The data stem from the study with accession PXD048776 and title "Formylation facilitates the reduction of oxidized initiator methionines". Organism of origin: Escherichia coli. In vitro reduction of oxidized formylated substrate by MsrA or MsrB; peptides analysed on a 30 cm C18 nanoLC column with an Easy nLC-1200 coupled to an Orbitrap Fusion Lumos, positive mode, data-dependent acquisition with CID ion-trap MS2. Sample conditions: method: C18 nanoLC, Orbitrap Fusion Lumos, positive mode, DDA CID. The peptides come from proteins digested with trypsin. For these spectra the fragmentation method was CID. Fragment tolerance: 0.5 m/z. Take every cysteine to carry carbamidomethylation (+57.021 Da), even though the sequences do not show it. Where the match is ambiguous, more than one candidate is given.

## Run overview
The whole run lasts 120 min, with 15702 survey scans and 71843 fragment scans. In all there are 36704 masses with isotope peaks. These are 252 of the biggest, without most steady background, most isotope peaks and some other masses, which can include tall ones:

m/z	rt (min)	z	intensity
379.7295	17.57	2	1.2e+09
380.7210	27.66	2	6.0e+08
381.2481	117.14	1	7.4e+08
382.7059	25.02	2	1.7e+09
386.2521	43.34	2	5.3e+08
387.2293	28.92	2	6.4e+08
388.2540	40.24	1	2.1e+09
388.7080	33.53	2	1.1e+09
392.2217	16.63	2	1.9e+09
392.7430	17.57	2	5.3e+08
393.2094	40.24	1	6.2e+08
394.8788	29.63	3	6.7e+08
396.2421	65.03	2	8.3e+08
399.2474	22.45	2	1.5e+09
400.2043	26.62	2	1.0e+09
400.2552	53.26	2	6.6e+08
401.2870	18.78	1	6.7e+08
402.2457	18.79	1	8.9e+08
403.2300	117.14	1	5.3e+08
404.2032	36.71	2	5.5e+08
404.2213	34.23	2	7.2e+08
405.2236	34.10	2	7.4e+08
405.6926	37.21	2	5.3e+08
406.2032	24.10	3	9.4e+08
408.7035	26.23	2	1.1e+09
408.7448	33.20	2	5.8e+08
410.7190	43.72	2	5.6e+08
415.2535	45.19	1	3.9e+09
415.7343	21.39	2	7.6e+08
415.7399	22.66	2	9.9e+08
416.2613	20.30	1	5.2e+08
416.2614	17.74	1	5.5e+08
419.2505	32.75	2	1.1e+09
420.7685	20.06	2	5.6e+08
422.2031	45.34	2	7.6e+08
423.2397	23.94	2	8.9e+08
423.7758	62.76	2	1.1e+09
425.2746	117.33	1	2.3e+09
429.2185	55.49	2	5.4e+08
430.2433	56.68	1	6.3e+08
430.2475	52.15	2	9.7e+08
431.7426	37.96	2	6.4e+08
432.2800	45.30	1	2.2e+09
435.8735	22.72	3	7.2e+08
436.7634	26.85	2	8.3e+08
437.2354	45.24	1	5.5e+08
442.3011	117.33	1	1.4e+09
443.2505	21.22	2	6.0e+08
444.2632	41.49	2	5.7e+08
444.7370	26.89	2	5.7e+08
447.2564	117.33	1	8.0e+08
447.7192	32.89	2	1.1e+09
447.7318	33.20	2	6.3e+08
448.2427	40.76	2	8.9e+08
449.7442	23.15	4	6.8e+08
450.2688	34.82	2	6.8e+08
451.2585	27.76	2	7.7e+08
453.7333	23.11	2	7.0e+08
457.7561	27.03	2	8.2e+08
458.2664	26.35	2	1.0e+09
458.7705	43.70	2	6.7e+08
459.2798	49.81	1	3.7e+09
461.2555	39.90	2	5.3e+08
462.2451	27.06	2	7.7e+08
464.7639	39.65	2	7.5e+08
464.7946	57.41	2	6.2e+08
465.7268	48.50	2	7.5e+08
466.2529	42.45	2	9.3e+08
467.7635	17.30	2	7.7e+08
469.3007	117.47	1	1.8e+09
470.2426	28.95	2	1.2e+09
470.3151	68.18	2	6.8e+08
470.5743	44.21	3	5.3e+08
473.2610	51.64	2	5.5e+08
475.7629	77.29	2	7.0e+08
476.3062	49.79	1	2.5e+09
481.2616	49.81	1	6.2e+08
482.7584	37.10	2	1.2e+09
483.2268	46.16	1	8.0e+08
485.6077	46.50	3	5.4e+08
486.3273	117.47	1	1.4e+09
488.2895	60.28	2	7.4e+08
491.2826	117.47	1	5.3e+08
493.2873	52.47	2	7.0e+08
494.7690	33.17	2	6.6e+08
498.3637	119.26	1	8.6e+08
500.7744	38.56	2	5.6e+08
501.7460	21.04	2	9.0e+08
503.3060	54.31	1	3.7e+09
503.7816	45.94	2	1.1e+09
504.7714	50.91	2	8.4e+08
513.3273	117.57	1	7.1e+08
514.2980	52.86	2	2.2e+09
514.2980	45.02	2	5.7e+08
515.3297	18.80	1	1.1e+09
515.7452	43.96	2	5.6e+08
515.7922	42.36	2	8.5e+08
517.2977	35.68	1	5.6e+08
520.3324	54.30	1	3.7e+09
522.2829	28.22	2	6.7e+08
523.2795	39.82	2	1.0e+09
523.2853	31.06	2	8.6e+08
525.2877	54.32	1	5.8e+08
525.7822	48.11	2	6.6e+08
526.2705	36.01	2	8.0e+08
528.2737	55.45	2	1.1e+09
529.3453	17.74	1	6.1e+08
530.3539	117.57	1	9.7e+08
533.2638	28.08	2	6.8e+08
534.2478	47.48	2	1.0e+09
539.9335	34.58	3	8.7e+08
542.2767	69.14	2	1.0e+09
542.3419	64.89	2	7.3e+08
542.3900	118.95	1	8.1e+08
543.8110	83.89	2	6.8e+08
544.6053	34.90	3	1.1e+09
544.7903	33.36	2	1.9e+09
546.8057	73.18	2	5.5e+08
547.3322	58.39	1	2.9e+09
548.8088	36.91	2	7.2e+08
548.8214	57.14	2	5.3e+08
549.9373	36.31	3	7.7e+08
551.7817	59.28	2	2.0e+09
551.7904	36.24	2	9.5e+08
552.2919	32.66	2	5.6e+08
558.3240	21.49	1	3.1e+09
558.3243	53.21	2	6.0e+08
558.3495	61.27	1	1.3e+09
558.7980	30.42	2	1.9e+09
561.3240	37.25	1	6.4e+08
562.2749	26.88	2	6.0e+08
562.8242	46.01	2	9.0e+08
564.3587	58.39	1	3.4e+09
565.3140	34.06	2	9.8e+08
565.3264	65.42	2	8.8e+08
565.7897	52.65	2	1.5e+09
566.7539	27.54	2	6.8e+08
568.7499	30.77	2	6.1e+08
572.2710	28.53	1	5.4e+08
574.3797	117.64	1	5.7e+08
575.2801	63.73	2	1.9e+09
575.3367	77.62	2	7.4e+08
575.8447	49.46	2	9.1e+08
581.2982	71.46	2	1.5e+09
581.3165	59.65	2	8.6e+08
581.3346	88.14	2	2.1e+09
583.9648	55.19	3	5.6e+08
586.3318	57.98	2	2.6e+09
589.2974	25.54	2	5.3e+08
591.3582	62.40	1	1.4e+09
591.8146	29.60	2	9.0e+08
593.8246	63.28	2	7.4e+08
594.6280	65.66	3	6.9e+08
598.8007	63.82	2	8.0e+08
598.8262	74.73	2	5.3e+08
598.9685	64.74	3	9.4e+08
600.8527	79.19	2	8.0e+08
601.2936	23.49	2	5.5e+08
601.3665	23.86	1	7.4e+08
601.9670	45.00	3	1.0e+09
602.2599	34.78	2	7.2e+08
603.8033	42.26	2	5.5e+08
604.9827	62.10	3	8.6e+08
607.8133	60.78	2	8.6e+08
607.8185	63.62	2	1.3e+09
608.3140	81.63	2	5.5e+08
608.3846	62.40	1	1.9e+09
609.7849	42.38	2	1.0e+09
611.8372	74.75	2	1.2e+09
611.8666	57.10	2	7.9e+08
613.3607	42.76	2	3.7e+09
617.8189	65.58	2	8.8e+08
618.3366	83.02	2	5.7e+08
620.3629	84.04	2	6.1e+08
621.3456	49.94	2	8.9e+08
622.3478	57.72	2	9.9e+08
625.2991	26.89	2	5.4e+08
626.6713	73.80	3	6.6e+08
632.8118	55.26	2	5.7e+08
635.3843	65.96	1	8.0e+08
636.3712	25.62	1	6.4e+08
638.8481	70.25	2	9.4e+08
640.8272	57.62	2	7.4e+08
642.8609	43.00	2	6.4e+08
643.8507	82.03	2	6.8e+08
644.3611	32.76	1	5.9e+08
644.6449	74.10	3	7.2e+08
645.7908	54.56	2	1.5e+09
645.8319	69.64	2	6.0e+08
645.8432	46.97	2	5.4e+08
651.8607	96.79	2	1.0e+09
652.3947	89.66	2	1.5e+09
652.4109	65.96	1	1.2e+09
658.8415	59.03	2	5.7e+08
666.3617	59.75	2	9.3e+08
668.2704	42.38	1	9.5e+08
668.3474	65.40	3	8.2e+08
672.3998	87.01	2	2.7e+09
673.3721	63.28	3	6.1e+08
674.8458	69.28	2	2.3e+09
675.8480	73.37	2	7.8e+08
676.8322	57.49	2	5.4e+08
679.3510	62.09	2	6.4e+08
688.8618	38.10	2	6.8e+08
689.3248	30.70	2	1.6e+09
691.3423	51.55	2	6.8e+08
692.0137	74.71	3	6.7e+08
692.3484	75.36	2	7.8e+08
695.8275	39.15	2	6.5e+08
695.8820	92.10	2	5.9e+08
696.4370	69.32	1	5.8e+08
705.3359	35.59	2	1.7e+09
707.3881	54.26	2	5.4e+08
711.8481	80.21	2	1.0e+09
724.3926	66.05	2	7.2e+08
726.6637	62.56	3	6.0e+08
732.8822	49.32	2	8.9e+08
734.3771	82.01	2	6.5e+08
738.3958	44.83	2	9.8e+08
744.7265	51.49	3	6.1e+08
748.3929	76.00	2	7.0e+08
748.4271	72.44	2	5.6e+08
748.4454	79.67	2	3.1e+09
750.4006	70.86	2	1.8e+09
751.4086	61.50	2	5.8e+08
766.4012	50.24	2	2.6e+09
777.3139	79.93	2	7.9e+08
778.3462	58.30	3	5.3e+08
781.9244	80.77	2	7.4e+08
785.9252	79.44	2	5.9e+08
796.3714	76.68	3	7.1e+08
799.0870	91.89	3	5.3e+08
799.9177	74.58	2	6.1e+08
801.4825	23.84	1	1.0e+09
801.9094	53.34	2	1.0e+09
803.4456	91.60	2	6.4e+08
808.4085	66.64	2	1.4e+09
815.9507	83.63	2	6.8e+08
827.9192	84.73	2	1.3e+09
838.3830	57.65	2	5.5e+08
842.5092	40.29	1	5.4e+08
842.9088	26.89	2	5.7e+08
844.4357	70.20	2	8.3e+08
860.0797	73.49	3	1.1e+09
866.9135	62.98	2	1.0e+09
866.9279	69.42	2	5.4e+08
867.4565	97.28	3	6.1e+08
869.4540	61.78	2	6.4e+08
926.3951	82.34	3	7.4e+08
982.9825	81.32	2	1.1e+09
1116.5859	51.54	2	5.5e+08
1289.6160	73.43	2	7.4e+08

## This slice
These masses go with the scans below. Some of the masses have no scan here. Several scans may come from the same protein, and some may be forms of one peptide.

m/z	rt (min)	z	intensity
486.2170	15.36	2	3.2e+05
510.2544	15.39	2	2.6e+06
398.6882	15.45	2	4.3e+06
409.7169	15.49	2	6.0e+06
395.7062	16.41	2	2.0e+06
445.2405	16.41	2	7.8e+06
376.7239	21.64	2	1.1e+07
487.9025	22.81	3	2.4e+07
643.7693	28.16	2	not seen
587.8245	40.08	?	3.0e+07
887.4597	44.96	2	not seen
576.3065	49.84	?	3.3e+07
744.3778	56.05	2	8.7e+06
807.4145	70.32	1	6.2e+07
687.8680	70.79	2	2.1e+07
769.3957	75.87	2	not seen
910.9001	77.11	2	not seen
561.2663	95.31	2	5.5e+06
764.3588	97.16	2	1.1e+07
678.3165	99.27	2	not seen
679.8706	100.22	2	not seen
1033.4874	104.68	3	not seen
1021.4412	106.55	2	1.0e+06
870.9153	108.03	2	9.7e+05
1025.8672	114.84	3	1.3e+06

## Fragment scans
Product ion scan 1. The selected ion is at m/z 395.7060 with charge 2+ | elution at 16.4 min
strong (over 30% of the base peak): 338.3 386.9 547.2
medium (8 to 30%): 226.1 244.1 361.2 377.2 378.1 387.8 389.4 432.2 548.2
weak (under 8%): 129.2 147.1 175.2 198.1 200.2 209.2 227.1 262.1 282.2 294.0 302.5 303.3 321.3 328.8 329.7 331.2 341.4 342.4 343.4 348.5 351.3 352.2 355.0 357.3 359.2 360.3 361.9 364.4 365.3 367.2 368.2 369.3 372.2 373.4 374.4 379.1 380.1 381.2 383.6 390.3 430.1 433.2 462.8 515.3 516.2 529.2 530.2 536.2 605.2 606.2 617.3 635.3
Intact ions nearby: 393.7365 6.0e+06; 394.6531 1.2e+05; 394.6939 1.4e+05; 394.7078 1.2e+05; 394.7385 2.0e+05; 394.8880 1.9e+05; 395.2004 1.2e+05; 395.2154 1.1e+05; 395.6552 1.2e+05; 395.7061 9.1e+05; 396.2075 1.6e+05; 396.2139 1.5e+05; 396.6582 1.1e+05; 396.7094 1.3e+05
Matched peaks: y1 +R at 175.2; y2 +S at 262.1; y3 +V at 361.2; y4 +A at 432.2; y5 +D at 547.2; y6++ +K at 338.3; b2 +DK at 244.1; b3 +D at 359.2; b4 +A at 430.1; b2-H2O at 226.1; a3 at 331.2; precursor-H2O++ at 386.9; y4 M+1 at 433.2; y5 M+1 at 548.2
Match: DKDAVSR
Probability: 99%
From: Asparagine--tRNA ligase (asnS, P0A8M0)

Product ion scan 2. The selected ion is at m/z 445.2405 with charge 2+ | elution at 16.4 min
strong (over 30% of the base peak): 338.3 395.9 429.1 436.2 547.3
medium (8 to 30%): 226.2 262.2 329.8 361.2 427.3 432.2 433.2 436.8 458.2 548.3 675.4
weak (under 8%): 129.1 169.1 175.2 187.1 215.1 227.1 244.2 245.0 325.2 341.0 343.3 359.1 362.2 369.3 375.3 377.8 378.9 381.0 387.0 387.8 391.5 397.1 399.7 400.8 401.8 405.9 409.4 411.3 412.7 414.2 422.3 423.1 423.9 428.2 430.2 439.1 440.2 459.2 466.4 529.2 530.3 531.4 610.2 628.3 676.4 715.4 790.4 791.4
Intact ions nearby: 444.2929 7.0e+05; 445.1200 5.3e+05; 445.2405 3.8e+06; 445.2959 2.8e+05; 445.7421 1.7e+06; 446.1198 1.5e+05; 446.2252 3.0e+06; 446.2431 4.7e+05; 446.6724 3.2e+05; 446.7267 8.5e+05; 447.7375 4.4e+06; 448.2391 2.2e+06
Compared with scan 1, the neutral mass is about 99.07 Da heavier. The two peak together, so the shorter may have broken off the longer in the ion source. Shared peaks include that scan's y1, y2, y3, y4, y5 and y6++. Moved by the same mass: scan 1's b3 to 458.2 (b4 here).
Matched peaks: y1 +R at 175.2; y2 +S at 262.2; y3 +V at 361.2; y4 +A at 432.2; y5 +D at 547.3; y6 +K at 675.4; y6++ at 338.3; y7 +D at 790.4; y7++ at 395.9; b2 +VD at 215.1; b4 +KD at 458.2; b6 +AV at 628.3; b7 +S at 715.4; y2-H2O at 244.2; y4-H2O at 414.2; b3-H2O at 325.2; b4-H2O at 440.2; b6-H2O at 610.2; a2 at 187.1; precursor-H2O++ at 436.2; y3 M+1 at 362.2; y4 M+1 at 433.2; b4 M+1 at 459.2; y5 M+1 at 548.3; y6 M+1 at 676.4; y7 M+1 at 791.4
Match: VDKDAVSR
Probability: 99%
From: Asparagine--tRNA ligase (asnS, P0A8M0)

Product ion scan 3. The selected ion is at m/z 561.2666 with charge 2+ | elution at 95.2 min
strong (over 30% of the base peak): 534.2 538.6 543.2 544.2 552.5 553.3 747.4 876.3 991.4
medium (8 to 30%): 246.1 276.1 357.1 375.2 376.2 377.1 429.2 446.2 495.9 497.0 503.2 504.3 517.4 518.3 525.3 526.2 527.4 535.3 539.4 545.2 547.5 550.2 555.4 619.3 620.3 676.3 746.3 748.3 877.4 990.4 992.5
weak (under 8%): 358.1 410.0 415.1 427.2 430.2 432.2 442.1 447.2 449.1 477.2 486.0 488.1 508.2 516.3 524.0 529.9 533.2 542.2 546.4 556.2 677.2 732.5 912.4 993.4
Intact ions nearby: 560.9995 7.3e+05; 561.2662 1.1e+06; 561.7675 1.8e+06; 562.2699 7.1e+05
Matched peaks: y2 +NL at 246.1; y3 +E at 375.2; y4 +A at 446.2; y5 +G at 503.2; y7 +WG at 746.3; b3 +LFD at 376.2; b5 +WG at 619.3; b6 +G at 676.3; b7 +A at 747.4; b8 +E at 876.3; b9 +N at 990.4; y4-NH3 at 429.2; y6-H2O at 542.2; y6-NH3 at 543.2; y9-NH3 at 991.4; b4-H2O at 544.2; precursor-H2O++ at 552.5; b4-H2O M+1 at 545.2; b5 M+1 at 620.3; b6 M+1 at 677.2; b7 M+1 at 748.3; b8 M+1 at 877.4; y9-NH3 M+1 at 992.5
Match: LFDWGGAENL
Probability: 99%
From: 2-oxoglutarate dehydrogenase E1 component (sucA, P0AFG5)

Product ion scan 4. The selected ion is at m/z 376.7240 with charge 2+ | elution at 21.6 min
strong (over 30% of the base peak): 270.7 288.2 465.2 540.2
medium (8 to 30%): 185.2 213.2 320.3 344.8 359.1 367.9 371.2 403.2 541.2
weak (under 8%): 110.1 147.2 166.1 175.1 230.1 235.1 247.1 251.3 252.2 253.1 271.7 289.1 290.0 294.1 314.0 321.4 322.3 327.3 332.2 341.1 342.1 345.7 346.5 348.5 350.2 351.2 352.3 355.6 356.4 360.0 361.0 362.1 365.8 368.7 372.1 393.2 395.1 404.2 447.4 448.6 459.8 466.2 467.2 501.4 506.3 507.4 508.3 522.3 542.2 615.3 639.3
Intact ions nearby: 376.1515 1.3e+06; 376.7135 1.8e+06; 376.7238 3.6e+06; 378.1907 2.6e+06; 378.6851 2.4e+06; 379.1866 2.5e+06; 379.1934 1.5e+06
Matched peaks: y2 +LR at 288.2; b3 +QAA at 270.7; b5 +PP at 465.2; b3-H2O at 253.1; b5 M+1 at 466.2
Match: QAAPPLR
Probability: 65%
Other possibilities: another sequence or form (35%)
From: Transport protein (mhpT, A0A0H3JFU9), if the peptide is right

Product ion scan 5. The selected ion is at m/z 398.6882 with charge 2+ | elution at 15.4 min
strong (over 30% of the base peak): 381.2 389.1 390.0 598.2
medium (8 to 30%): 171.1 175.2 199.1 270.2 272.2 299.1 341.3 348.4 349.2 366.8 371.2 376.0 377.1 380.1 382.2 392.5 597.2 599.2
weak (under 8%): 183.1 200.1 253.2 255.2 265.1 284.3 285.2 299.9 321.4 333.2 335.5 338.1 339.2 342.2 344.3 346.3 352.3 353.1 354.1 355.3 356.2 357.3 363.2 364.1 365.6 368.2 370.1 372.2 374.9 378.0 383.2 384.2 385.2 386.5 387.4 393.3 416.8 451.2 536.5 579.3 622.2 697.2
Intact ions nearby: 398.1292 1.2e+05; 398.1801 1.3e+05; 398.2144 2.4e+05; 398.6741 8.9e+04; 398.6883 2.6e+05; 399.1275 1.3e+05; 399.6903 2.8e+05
Matched peaks: y4 at 451.2; y5 +M(ox) at 598.2; y6 +V at 697.2; b2 +VV at 199.1; b3 +M(ox) at 346.3; a2 at 171.1; precursor-H2O++ at 390.0; y5 M+1 at 599.2
Match: VVM(ox)CSGK
Probability: 85%
Other possibilities: another sequence or form (15%)
From: 2-oxoglutarate dehydrogenase E1 component (sucA, P0AFG5)

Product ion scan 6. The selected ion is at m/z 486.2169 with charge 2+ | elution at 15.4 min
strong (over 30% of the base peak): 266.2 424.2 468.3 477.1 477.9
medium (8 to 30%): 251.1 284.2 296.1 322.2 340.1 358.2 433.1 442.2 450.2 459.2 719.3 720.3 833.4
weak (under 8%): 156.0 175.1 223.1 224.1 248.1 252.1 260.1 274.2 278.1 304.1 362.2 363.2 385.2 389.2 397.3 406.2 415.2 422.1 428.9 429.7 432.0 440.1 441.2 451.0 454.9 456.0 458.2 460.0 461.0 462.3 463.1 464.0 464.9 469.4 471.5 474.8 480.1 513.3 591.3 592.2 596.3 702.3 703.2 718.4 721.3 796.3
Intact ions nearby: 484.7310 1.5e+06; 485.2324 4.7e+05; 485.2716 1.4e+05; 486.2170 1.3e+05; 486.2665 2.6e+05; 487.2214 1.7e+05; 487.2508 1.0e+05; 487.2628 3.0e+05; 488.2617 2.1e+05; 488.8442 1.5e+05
Matched peaks: y1 +R at 175.1; y2 +F at 322.2; y3 +H at 459.2; y4 +H at 596.3; b2 +CS at 248.1; b4 +QH at 513.3; y3-NH3 at 442.2; b3-H2O at 358.2; precursor-H2O++ at 477.1; y3 M+1 at 460.0
Match: CSQHHFR
Probability: 99%
From: 2-oxoglutarate dehydrogenase E1 component (sucA, P0AFG5)

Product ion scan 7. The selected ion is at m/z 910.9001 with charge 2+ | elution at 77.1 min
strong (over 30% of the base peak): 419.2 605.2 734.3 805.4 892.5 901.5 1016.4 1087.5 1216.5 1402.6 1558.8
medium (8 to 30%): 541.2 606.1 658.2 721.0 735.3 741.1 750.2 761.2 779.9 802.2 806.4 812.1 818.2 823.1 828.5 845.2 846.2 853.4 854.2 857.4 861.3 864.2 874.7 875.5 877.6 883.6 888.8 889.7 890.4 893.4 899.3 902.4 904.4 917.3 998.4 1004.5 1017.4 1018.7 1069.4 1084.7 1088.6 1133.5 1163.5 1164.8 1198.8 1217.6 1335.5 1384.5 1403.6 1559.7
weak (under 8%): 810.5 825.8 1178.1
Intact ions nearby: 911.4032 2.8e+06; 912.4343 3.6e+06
Matched peaks: y3 +RPM(ox) at 419.2; y4 +W at 605.2; y5 +E at 734.3; y6 +A at 805.4; y7 +V at 904.4; y9 +CV at 1163.5; y11 +GD at 1335.5; y15++ at 853.4; b7 at 658.2; b8 +C at 818.2; b9 +V at 917.3; b10 +V at 1016.4; b11 +A at 1087.5; b12 +E at 1216.5; b13 +W at 1402.6; b14 +R at 1558.8; b15++ +P at 828.5; b9-H2O at 899.3; b10-H2O at 998.4; b11-H2O at 1069.4; b13-H2O at 1384.5; precursor-H2O++ at 901.5; y4 M+1 at 606.1; y5 M+1 at 735.3; y6 M+1 at 806.4; b10 M+1 at 1017.4; b11 M+1 at 1088.6; b12 M+1 at 1217.6; b13 M+1 at 1403.6; b14 M+1 at 1559.7
Match: DALDAGDCVVAEWRPM(ox)
Probability: 99%
From: 2-oxoglutarate dehydrogenase E1 component (sucA, P0AFG5)

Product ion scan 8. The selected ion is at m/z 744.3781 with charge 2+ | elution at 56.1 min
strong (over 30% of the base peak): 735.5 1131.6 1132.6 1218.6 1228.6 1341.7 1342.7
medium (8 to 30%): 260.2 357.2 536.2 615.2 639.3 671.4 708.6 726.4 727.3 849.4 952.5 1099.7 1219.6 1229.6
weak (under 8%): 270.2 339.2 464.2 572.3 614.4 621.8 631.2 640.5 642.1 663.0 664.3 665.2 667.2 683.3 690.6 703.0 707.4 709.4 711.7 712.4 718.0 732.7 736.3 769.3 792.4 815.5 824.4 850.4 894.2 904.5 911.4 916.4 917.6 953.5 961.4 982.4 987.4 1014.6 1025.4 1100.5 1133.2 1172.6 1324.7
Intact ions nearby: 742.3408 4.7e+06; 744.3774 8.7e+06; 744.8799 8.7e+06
Matched peaks: y2 +IQ at 260.2; y4 +FE at 536.2; y5 +Q at 664.3; y6 +Q at 792.4; y7 +G at 849.4; y10 +PGQ at 1131.6; y11 +S at 1218.6; b3 +VVA at 270.2; b4 +S at 357.2; b7 +PGQ at 639.3; b9 +GQ at 824.4; b10 +Q at 952.5; b11 +F at 1099.7; b12 +E at 1228.6; b13 +I at 1341.7; b4-H2O at 339.2; b13-NH3 at 1324.7; precursor-H2O++ at 735.5; b7 M+1 at 640.5; y5 M+1 at 665.2; y7 M+1 at 850.4; b10 M+1 at 953.5; b11 M+1 at 1100.5; y10 M+1 at 1132.6; y11 M+1 at 1219.6; b12 M+1 at 1229.6; b13 M+1 at 1342.7
Match: VVASPGQGQQFEIQ
Probability: 99%
From: Asparagine--tRNA ligase (asnS, P0A8M0)

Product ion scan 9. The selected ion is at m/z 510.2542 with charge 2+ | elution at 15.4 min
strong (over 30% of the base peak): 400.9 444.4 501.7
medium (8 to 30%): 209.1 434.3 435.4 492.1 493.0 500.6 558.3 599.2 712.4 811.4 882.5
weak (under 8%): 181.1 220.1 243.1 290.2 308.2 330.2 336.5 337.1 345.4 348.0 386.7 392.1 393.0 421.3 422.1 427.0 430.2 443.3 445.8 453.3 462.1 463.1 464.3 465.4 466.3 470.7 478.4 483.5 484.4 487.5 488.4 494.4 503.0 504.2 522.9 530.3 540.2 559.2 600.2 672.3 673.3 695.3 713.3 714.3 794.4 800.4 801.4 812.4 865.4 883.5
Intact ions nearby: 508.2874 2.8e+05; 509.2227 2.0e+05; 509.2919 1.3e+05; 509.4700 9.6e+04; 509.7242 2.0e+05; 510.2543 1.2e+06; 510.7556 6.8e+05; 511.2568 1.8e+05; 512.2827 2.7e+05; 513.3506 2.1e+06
Matched peaks: y2 +SN at 220.1; y4 +NQ at 462.1; y5 +H at 599.2; y6 +I at 712.4; y7 +V at 811.4; y8 +A at 882.5; b2 +HA at 209.1; b3 +V at 308.2; b4 +I at 421.3; b5 +H at 558.3; b6 +N at 672.3; b7 +Q at 800.4; b7++ at 400.9; b8++ +S at 444.4; y3-H2O at 330.2; y7-NH3 at 794.4; b3-H2O at 290.2; a2 at 181.1; precursor-H2O++ at 501.7; b4 M+1 at 422.1; y4 M+1 at 463.1; b5 M+1 at 559.2; y5 M+1 at 600.2; b6 M+1 at 673.3; y6 M+1 at 713.3; b7 M+1 at 801.4; y7 M+1 at 812.4; y8 M+1 at 883.5
Match: HAVIHNQSN
Probability: 99%
From: 2-oxoglutarate dehydrogenase E1 component (sucA, P0AFG5)

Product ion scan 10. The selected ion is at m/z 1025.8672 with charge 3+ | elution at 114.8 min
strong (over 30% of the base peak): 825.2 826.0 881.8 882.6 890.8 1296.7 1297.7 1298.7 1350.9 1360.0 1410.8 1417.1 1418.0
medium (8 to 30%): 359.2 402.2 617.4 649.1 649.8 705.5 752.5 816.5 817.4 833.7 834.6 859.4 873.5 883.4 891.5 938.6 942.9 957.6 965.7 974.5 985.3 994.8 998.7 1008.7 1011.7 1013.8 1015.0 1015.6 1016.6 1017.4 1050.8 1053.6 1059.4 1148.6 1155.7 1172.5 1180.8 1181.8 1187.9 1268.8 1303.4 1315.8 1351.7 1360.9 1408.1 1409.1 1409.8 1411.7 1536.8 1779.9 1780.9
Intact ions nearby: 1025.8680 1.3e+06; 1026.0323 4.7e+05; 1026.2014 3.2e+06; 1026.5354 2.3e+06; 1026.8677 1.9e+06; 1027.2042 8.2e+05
Matched peaks: y3 +DPK at 359.2; y9 at 1015.6; y12 +PAI at 1296.7; y12++ at 649.1; y13 +L at 1409.8; y13++ at 705.5; b17 at 1779.9; b17++ at 890.8; b19++ +PA at 974.5; b21++ +IG at 1059.4; b23++ +EI at 1180.8; b27++ at 1417.1; b16-H2O++ at 825.2; b19-H2O++ at 965.7; b21-H2O++ at 1050.8; a11 at 1148.6
Match: HPLAVSSLEELANGTFLPAIGEIDELDPK
Probability: 90%
From: 2-oxoglutarate dehydrogenase E1 component (sucA, P0AFG5)

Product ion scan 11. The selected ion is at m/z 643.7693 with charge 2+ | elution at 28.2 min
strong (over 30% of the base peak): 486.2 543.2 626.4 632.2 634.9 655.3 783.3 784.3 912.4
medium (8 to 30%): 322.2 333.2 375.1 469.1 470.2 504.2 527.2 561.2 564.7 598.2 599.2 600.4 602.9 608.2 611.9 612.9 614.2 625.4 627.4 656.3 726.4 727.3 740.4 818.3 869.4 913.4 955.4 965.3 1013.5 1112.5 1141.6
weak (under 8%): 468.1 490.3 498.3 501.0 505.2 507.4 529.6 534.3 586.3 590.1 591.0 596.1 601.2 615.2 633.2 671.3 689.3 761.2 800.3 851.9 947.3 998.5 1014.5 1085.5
Matched peaks: y2 +FR at 322.2; y3 +M(ox) at 469.1; y4 +E at 598.2; y5 +G at 655.3; y6 +A at 726.4; y7 +G at 783.3; y8 +E at 912.4; y9 +T at 1013.5; y9++ at 507.4; y10++ +D at 564.7; y11++ +S at 608.2; b4 at 375.1; b5 +E at 504.2; b6 +G at 561.2; b7 +A at 632.2; b8 +G at 689.3; b9 +E at 818.3; b10 +M(ox) at 965.3; b11 +F at 1112.5; b5-H2O at 486.2; b6-H2O at 543.2; b7-H2O at 614.2; b8-H2O at 671.3; b9-H2O at 800.3; b10-H2O at 947.3; precursor-H2O++ at 634.9; b5 M+1 at 505.2; b7 M+1 at 633.2; y5 M+1 at 656.3; y6 M+1 at 727.3; y7 M+1 at 784.3; y8 M+1 at 913.4; y9 M+1 at 1014.5
Match: ASDTEGAGEM(ox)FR
Probability: 99%
From: Asparagine--tRNA ligase (asnS, P0A8M0)

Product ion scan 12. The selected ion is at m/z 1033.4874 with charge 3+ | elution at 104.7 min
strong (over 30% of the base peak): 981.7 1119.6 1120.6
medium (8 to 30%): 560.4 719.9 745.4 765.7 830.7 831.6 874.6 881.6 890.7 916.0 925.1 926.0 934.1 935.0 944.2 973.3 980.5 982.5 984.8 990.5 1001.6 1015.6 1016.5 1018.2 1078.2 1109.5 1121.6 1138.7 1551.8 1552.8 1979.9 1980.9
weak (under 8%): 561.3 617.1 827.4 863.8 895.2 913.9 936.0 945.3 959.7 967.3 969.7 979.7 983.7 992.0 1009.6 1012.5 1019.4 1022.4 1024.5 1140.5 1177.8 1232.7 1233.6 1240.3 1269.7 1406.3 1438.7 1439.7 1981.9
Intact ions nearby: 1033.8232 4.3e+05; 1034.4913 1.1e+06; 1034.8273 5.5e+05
Matched peaks: y6 at 745.4; y8 +NY at 1022.4; y9 +P at 1119.6; y9++ at 560.4; y10 +L at 1232.7; y14++ at 830.7; y16++ +AV at 916.0; y17++ +Q at 980.5; y19++ +PV at 1078.2; b8 at 944.2; b10 +PV at 1140.5; b13 +QAV at 1438.7; b13++ at 719.9; b14 +I at 1551.8; b16++ +NN at 890.7; b17++ +S at 934.1; b18 +L at 1979.9; b18++ at 990.5; b21++ +PNY at 1177.8; b25++ at 1406.3; b16-H2O++ at 881.6; b17-H2O++ at 925.1; b18-H2O++ at 981.7; b8 M+1 at 945.3; y9 M+1 at 1120.6; b13 M+1 at 1439.7; b14 M+1 at 1552.8; b18 M+1 at 1980.9
Match: VYDGSCFDPVQAVINNSLPNYNEDVLR
Probability: 90%
From: Asparagine--tRNA ligase (asnS, P0A8M0)

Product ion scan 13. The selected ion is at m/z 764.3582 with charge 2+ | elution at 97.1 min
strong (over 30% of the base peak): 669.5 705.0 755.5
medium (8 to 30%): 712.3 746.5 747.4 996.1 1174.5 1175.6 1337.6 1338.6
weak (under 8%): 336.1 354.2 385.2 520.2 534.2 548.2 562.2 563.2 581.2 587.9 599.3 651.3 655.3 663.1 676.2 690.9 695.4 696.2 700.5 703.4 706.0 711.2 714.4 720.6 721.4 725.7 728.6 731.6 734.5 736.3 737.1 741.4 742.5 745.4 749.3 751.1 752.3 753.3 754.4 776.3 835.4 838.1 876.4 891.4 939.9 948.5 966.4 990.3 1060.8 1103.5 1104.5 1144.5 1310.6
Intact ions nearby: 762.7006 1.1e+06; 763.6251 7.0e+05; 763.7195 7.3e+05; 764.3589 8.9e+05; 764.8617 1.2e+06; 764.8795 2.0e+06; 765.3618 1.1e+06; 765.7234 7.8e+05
Matched peaks: y3 +YAT at 354.2; y10 at 966.4; b4 at 562.2; b7 +GGA at 747.4; b8 +E at 876.4; b10 +NL at 1103.5; b11 +A at 1174.5; b12 +Y at 1337.6; y3-H2O at 336.1; y5-H2O at 520.2; y8-NH3 at 835.4; y9-H2O at 891.4; y10-H2O at 948.5; a4 at 534.2; precursor-H2O++ at 755.5; b10 M+1 at 1104.5; b11 M+1 at 1175.6; b12 M+1 at 1338.6
Match: LFDWGGAENLAYAT
Probability: 99%
From: 2-oxoglutarate dehydrogenase E1 component (sucA, P0AFG5)

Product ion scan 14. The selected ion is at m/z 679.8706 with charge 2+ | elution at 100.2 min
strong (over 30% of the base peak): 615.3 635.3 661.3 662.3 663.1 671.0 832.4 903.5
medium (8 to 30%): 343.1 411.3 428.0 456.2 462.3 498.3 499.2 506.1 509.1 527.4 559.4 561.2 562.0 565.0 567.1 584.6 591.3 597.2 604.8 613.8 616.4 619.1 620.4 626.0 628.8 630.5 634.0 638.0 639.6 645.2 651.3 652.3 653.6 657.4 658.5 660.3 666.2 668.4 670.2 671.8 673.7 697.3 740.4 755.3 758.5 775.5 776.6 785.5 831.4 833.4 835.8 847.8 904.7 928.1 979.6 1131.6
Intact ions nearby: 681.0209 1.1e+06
Matched peaks: y4 at 462.3; y5 +E at 591.3; y6 +A at 662.3; y7 +L at 775.5; y8 +G at 832.4; y9 +A at 903.5; y11 +DI at 1131.6; b3 +LND at 343.1; b4 +I at 456.2; b7 +AGL at 697.3; a5 at 499.2; precursor-H2O++ at 671.0; y6 M+1 at 663.1; y8 M+1 at 833.4
Match: LNDIAGLAEAMLK
Probability: 99%
From: Asparagine--tRNA ligase (asnS, P0A8M0)

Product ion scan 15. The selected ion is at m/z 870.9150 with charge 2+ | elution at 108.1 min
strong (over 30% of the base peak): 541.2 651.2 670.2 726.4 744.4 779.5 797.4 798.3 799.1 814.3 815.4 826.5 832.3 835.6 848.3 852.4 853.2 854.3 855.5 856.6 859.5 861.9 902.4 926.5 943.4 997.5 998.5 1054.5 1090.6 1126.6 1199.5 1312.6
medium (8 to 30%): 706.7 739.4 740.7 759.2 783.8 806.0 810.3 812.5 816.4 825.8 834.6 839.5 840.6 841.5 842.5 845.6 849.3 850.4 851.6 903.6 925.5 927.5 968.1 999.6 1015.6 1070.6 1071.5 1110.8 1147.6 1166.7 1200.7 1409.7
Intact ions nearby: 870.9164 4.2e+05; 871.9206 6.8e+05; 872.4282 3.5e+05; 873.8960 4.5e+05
Matched peaks: y7 at 651.2; y8 +F at 798.3; y9 +Q at 926.5; y10 +A at 997.5; y11 +E at 1126.6; y12 +W at 1312.6; b6 at 744.4; b9 +AQF at 1090.6; b10 +G at 1147.6; b12 +DF at 1409.7; b6-H2O at 726.4; b7-H2O at 797.4; b8-H2O at 925.5; precursor-H2O++ at 861.9; y8 M+1 at 799.1; y9 M+1 at 927.5
Match: TLTIWEAQFGDFANGA
Probability: 99%
From: 2-oxoglutarate dehydrogenase E1 component (sucA, P0AFG5)

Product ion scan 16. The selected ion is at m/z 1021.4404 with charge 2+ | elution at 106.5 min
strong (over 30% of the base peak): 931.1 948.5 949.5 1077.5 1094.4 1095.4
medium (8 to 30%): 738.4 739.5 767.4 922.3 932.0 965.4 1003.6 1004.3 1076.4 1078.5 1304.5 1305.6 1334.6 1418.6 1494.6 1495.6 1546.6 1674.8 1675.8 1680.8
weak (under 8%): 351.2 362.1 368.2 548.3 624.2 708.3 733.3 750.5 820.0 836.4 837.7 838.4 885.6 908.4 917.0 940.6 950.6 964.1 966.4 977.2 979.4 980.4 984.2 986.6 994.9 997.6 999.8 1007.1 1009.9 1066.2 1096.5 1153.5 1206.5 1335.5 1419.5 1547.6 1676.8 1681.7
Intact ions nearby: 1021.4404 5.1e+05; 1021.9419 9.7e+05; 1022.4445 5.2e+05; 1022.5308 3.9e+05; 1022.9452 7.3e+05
Matched peaks: y2 +WY at 368.2; y5 +QGA at 624.2; y6 +N at 738.4; y8 +PL at 948.5; y9 +E at 1077.5; y10 +E at 1206.5; y11 +Q at 1334.6; y12 +C at 1494.6; y13 +W at 1680.8; b3 +DFV at 362.1; b4 +W at 548.3; b5 +C at 708.3; b6 +Q at 836.4; b7 +E at 965.4; b8 +E at 1094.4; b10 +PL at 1304.5; b11 +N at 1418.6; b12 +Q at 1546.6; b14 +GA at 1674.8; y2-NH3 at 351.2; b8-H2O at 1076.4; y6 M+1 at 739.5; y8 M+1 at 949.5; b7 M+1 at 966.4; y9 M+1 at 1078.5; b8 M+1 at 1095.4; b10 M+1 at 1305.6; y11 M+1 at 1335.5; b11 M+1 at 1419.5; y12 M+1 at 1495.6; b12 M+1 at 1547.6; b14 M+1 at 1675.8; y13 M+1 at 1681.7
Match: DFVWCQEEPLNQGAWY
Probability: 99%
From: 2-oxoglutarate dehydrogenase E1 component (sucA, P0AFG5)

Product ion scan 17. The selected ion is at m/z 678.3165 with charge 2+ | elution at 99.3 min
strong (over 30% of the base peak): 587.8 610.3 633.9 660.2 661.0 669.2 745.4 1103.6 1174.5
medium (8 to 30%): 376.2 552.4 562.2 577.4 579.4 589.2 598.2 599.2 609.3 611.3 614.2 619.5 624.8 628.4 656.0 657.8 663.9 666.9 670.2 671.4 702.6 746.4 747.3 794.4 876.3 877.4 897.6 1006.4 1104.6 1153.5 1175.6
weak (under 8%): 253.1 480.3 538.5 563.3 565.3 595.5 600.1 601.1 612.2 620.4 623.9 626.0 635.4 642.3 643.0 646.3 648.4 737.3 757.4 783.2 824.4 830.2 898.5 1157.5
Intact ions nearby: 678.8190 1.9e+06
Compared with scan 13, this peptide measures about 172.08 Da lighter. Shared peaks include scan 13's b4, b7, b8, b10 and b11. Shifted by that mass: that scan's y10 to 794.4 (y8 here).
Matched peaks: y2 +AY at 253.1; y4 +NL at 480.3; y5 +E at 609.3; y7 +GA at 737.3; y8 +G at 794.4; b3 +LFD at 376.2; b4 +W at 562.2; b7 +GGA at 747.3; b8 +E at 876.3; b10 +NL at 1103.6; b11 +A at 1174.5; b11-NH3 at 1157.5; precursor-H2O++ at 669.2; b4 M+1 at 563.3; b8 M+1 at 877.4; b10 M+1 at 1104.6; b11 M+1 at 1175.6
Match: LFDWGGAENLAY
Probability: 99%
From: 2-oxoglutarate dehydrogenase E1 component (sucA, P0AFG5)

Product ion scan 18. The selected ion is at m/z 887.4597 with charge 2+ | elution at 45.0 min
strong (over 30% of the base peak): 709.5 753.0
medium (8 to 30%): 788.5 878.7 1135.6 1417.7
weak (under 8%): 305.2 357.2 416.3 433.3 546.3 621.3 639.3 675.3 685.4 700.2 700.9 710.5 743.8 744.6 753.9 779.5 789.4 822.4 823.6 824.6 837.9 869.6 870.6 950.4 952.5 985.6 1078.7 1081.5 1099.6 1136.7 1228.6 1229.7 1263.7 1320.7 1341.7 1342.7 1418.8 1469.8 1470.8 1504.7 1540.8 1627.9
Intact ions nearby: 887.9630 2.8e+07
Against scan 8, this peptide measures about 286.16 Da heavier. Shared peaks include that scan's b4, b7, b10, b11, b12 and b13. Moved by the same mass: that scan's y2 to 546.3 (y5 here), y4 to 822.4 (y7 here), y5 to 950.4 (y8 here), y7 to 1135.6 (y10 here), y10 to 1417.7 (y13 here).
Matched peaks: y3 +ASK at 305.2; y4 +Q at 433.3; y5 +I at 546.3; y6 +E at 675.3; y7 +F at 822.4; y8 +Q at 950.4; y10 +GQ at 1135.6; y12 +GQ at 1320.7; y13 +P at 1417.7; y13++ at 709.5; y14++ +S at 753.0; y15++ +A at 788.5; b4 at 357.2; b7 +PGQ at 639.3; b10 +GQQ at 952.5; b11 +F at 1099.6; b12 +E at 1228.6; b13 +I at 1341.7; b14 +Q at 1469.8; b15 +A at 1540.8; b16 +S at 1627.9; y15-H2O++ at 779.5; b7-H2O at 621.3; b11-H2O at 1081.5; precursor-H2O++ at 878.7; y7 M+1 at 823.6; y10 M+1 at 1136.7; b12 M+1 at 1229.7; b13 M+1 at 1342.7; y13 M+1 at 1418.8; b14 M+1 at 1470.8
Match: VVASPGQGQQFEIQASK
Probability: 99%
From: Asparagine--tRNA ligase (asnS, P0A8M0)

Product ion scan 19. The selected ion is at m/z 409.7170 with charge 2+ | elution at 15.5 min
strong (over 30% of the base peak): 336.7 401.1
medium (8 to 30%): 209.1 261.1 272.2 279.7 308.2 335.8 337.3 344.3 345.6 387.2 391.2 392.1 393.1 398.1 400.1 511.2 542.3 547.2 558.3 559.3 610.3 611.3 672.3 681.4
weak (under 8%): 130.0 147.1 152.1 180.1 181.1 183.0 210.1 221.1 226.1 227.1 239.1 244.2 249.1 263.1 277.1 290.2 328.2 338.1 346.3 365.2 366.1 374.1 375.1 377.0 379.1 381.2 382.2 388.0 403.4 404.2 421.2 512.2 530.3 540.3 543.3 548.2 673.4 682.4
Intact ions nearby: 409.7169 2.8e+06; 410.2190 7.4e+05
Relative to scan 9, this peptide measures about 201.07 Da lighter. Shared peaks include that scan's b2, b3, b4, b5 and b6. Shifted by that mass: scan 9's y4 to 261.1 (y2 here), y5 to 398.1 (y3 here), y6 to 511.2 (y4 here), y7 to 610.3 (y5 here), y8 to 681.4 (y6 here).
Matched peaks: y1 +Q at 147.1; y2 +N at 261.1; y3 +H at 398.1; y4 +I at 511.2; y5 +V at 610.3; y6 +A at 681.4; b2 +HA at 209.1; b3 +V at 308.2; b4 +I at 421.2; b5 +H at 558.3; b6 +N at 672.3; b6++ at 336.7; y1-NH3 at 130.0; y2-NH3 at 244.2; y3-NH3 at 381.2; b3-H2O at 290.2; b5-H2O at 540.3; a5 at 530.3; precursor-H2O++ at 401.1; y4 M+1 at 512.2; b5 M+1 at 559.3; y5 M+1 at 611.3; b6 M+1 at 673.4; y6 M+1 at 682.4
Match: HAVIHNQ
Probability: 99%
From: 2-oxoglutarate dehydrogenase E1 component (sucA, P0AFG5)

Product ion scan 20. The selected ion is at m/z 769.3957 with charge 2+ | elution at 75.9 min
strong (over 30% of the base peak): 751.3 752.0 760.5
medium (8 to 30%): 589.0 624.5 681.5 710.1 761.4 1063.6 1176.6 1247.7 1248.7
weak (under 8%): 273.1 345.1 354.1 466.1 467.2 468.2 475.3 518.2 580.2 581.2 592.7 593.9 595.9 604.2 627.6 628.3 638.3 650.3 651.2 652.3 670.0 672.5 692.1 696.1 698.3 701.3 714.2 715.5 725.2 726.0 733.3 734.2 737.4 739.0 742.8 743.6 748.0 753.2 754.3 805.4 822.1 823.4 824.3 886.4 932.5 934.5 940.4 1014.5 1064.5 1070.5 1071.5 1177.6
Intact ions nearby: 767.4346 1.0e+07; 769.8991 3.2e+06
Matched peaks: y5 at 475.3; y6 +E at 604.2; y7 +E at 733.3; b8 at 805.4; b9 +E at 934.5; b10 +E at 1063.6; b11 +L at 1176.6; b11++ at 589.0; b12 +A at 1247.7; b12++ at 624.5; b13++ +N at 681.5; b14++ +G at 710.1; y3-H2O at 273.1; y4-NH3 at 345.1; precursor-H2O++ at 760.5; y7 M+1 at 734.2; b10 M+1 at 1064.5; b11 M+1 at 1177.6; b12 M+1 at 1248.7
Match: HPLAVSSLEELANGT
Probability: 99%
From: 2-oxoglutarate dehydrogenase E1 component (sucA, P0AFG5)

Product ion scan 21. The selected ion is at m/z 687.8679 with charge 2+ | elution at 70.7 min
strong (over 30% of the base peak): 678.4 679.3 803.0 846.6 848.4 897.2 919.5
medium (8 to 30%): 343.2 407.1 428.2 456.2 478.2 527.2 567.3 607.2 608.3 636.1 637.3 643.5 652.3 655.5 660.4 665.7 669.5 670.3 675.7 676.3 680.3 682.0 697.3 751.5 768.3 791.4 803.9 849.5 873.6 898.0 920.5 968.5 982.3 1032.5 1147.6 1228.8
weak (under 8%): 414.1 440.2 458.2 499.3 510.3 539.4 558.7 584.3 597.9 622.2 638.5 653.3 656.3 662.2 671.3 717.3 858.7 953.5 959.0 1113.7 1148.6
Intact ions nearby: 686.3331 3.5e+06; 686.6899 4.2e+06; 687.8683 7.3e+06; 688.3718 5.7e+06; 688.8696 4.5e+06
Compared with scan 14, the neutral mass is about 15.99 Da heavier. Shared peaks include scan 14's b3, b4 and b7. Shifted by that mass: scan 14's y4 to 478.2, y5 to 607.2, y6 to 678.4, y7 to 791.4, y8 to 848.4.
Matched peaks: y3 +M(ox)LK at 407.1; y4 +A at 478.2; y5 +E at 607.2; y6 +A at 678.4; y7 +L at 791.4; y8 +G at 848.4; y9 +A at 919.5; y10 +I at 1032.5; y11 +D at 1147.6; b3 +LND at 343.2; b4 +I at 456.2; b5 +A at 527.2; b6 +G at 584.3; b7 +L at 697.3; b8 +A at 768.3; b10 +EA at 968.5; b5-NH3 at 510.3; b6-NH3 at 567.3; b8-NH3 at 751.5; a4 at 428.2; a5 at 499.3; y5 M+1 at 608.3; y8 M+1 at 849.5; y9 M+1 at 920.5; y11 M+1 at 1148.6
Match: LNDIAGLAEAM(ox)LK
Probability: 99%
From: Asparagine--tRNA ligase (asnS, P0A8M0)

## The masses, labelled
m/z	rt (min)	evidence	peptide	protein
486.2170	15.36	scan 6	CSQHHFR	sucA
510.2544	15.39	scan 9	HAVIHNQSN	sucA
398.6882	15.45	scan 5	VVM(ox)CSGK	sucA
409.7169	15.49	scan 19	HAVIHNQ	sucA
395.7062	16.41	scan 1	DKDAVSR	asnS
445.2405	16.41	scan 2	VDKDAVSR	asnS
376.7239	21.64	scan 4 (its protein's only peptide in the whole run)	QAAPPLR (uncertain)	mhpT, if the peptide is right (rests on one peptide)
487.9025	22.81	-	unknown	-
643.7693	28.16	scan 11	ASDTEGAGEM(ox)FR	asnS
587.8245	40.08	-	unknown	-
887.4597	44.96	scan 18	VVASPGQGQQFEIQASK	asnS
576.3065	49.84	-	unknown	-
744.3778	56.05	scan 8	VVASPGQGQQFEIQ	asnS
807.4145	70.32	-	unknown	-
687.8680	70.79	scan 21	LNDIAGLAEAM(ox)LK	asnS
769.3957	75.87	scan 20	HPLAVSSLEELANGT	sucA
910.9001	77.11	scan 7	DALDAGDCVVAEWRPM(ox)	sucA
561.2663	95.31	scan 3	LFDWGGAENL	sucA
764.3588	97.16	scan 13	LFDWGGAENLAYAT	sucA
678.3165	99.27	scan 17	LFDWGGAENLAY	sucA
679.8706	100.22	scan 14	LNDIAGLAEAMLK	asnS
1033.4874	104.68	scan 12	VYDGSCFDPVQAVINNSLPNYNEDVLR	asnS
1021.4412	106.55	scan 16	DFVWCQEEPLNQGAWY	sucA
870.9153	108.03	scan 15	TLTIWEAQFGDFANGA	sucA
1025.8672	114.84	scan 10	HPLAVSSLEELANGTFLPAIGEIDELDPK	sucA

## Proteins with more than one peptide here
- Scans 1, 2, 8, 11, 12, 14, 18 and 21: 7 peptides of Asparagine--tRNA ligase (asnS, P0A8M0). These scans cover residues 41-67, 80-96, 167-178, 259-271 and 292-299 of its 466 residues.
- Scans 3, 5, 6, 7, 9, 10, 13, 15, 16, 17, 19 and 20: 12 peptides of 2-oxoglutarate dehydrogenase E1 component (sucA, P0AFG5). These scans cover residues 511-526, 590-603, 627-635, 678-693, 784-812, 817-823 and 868-890 of its 933 residues.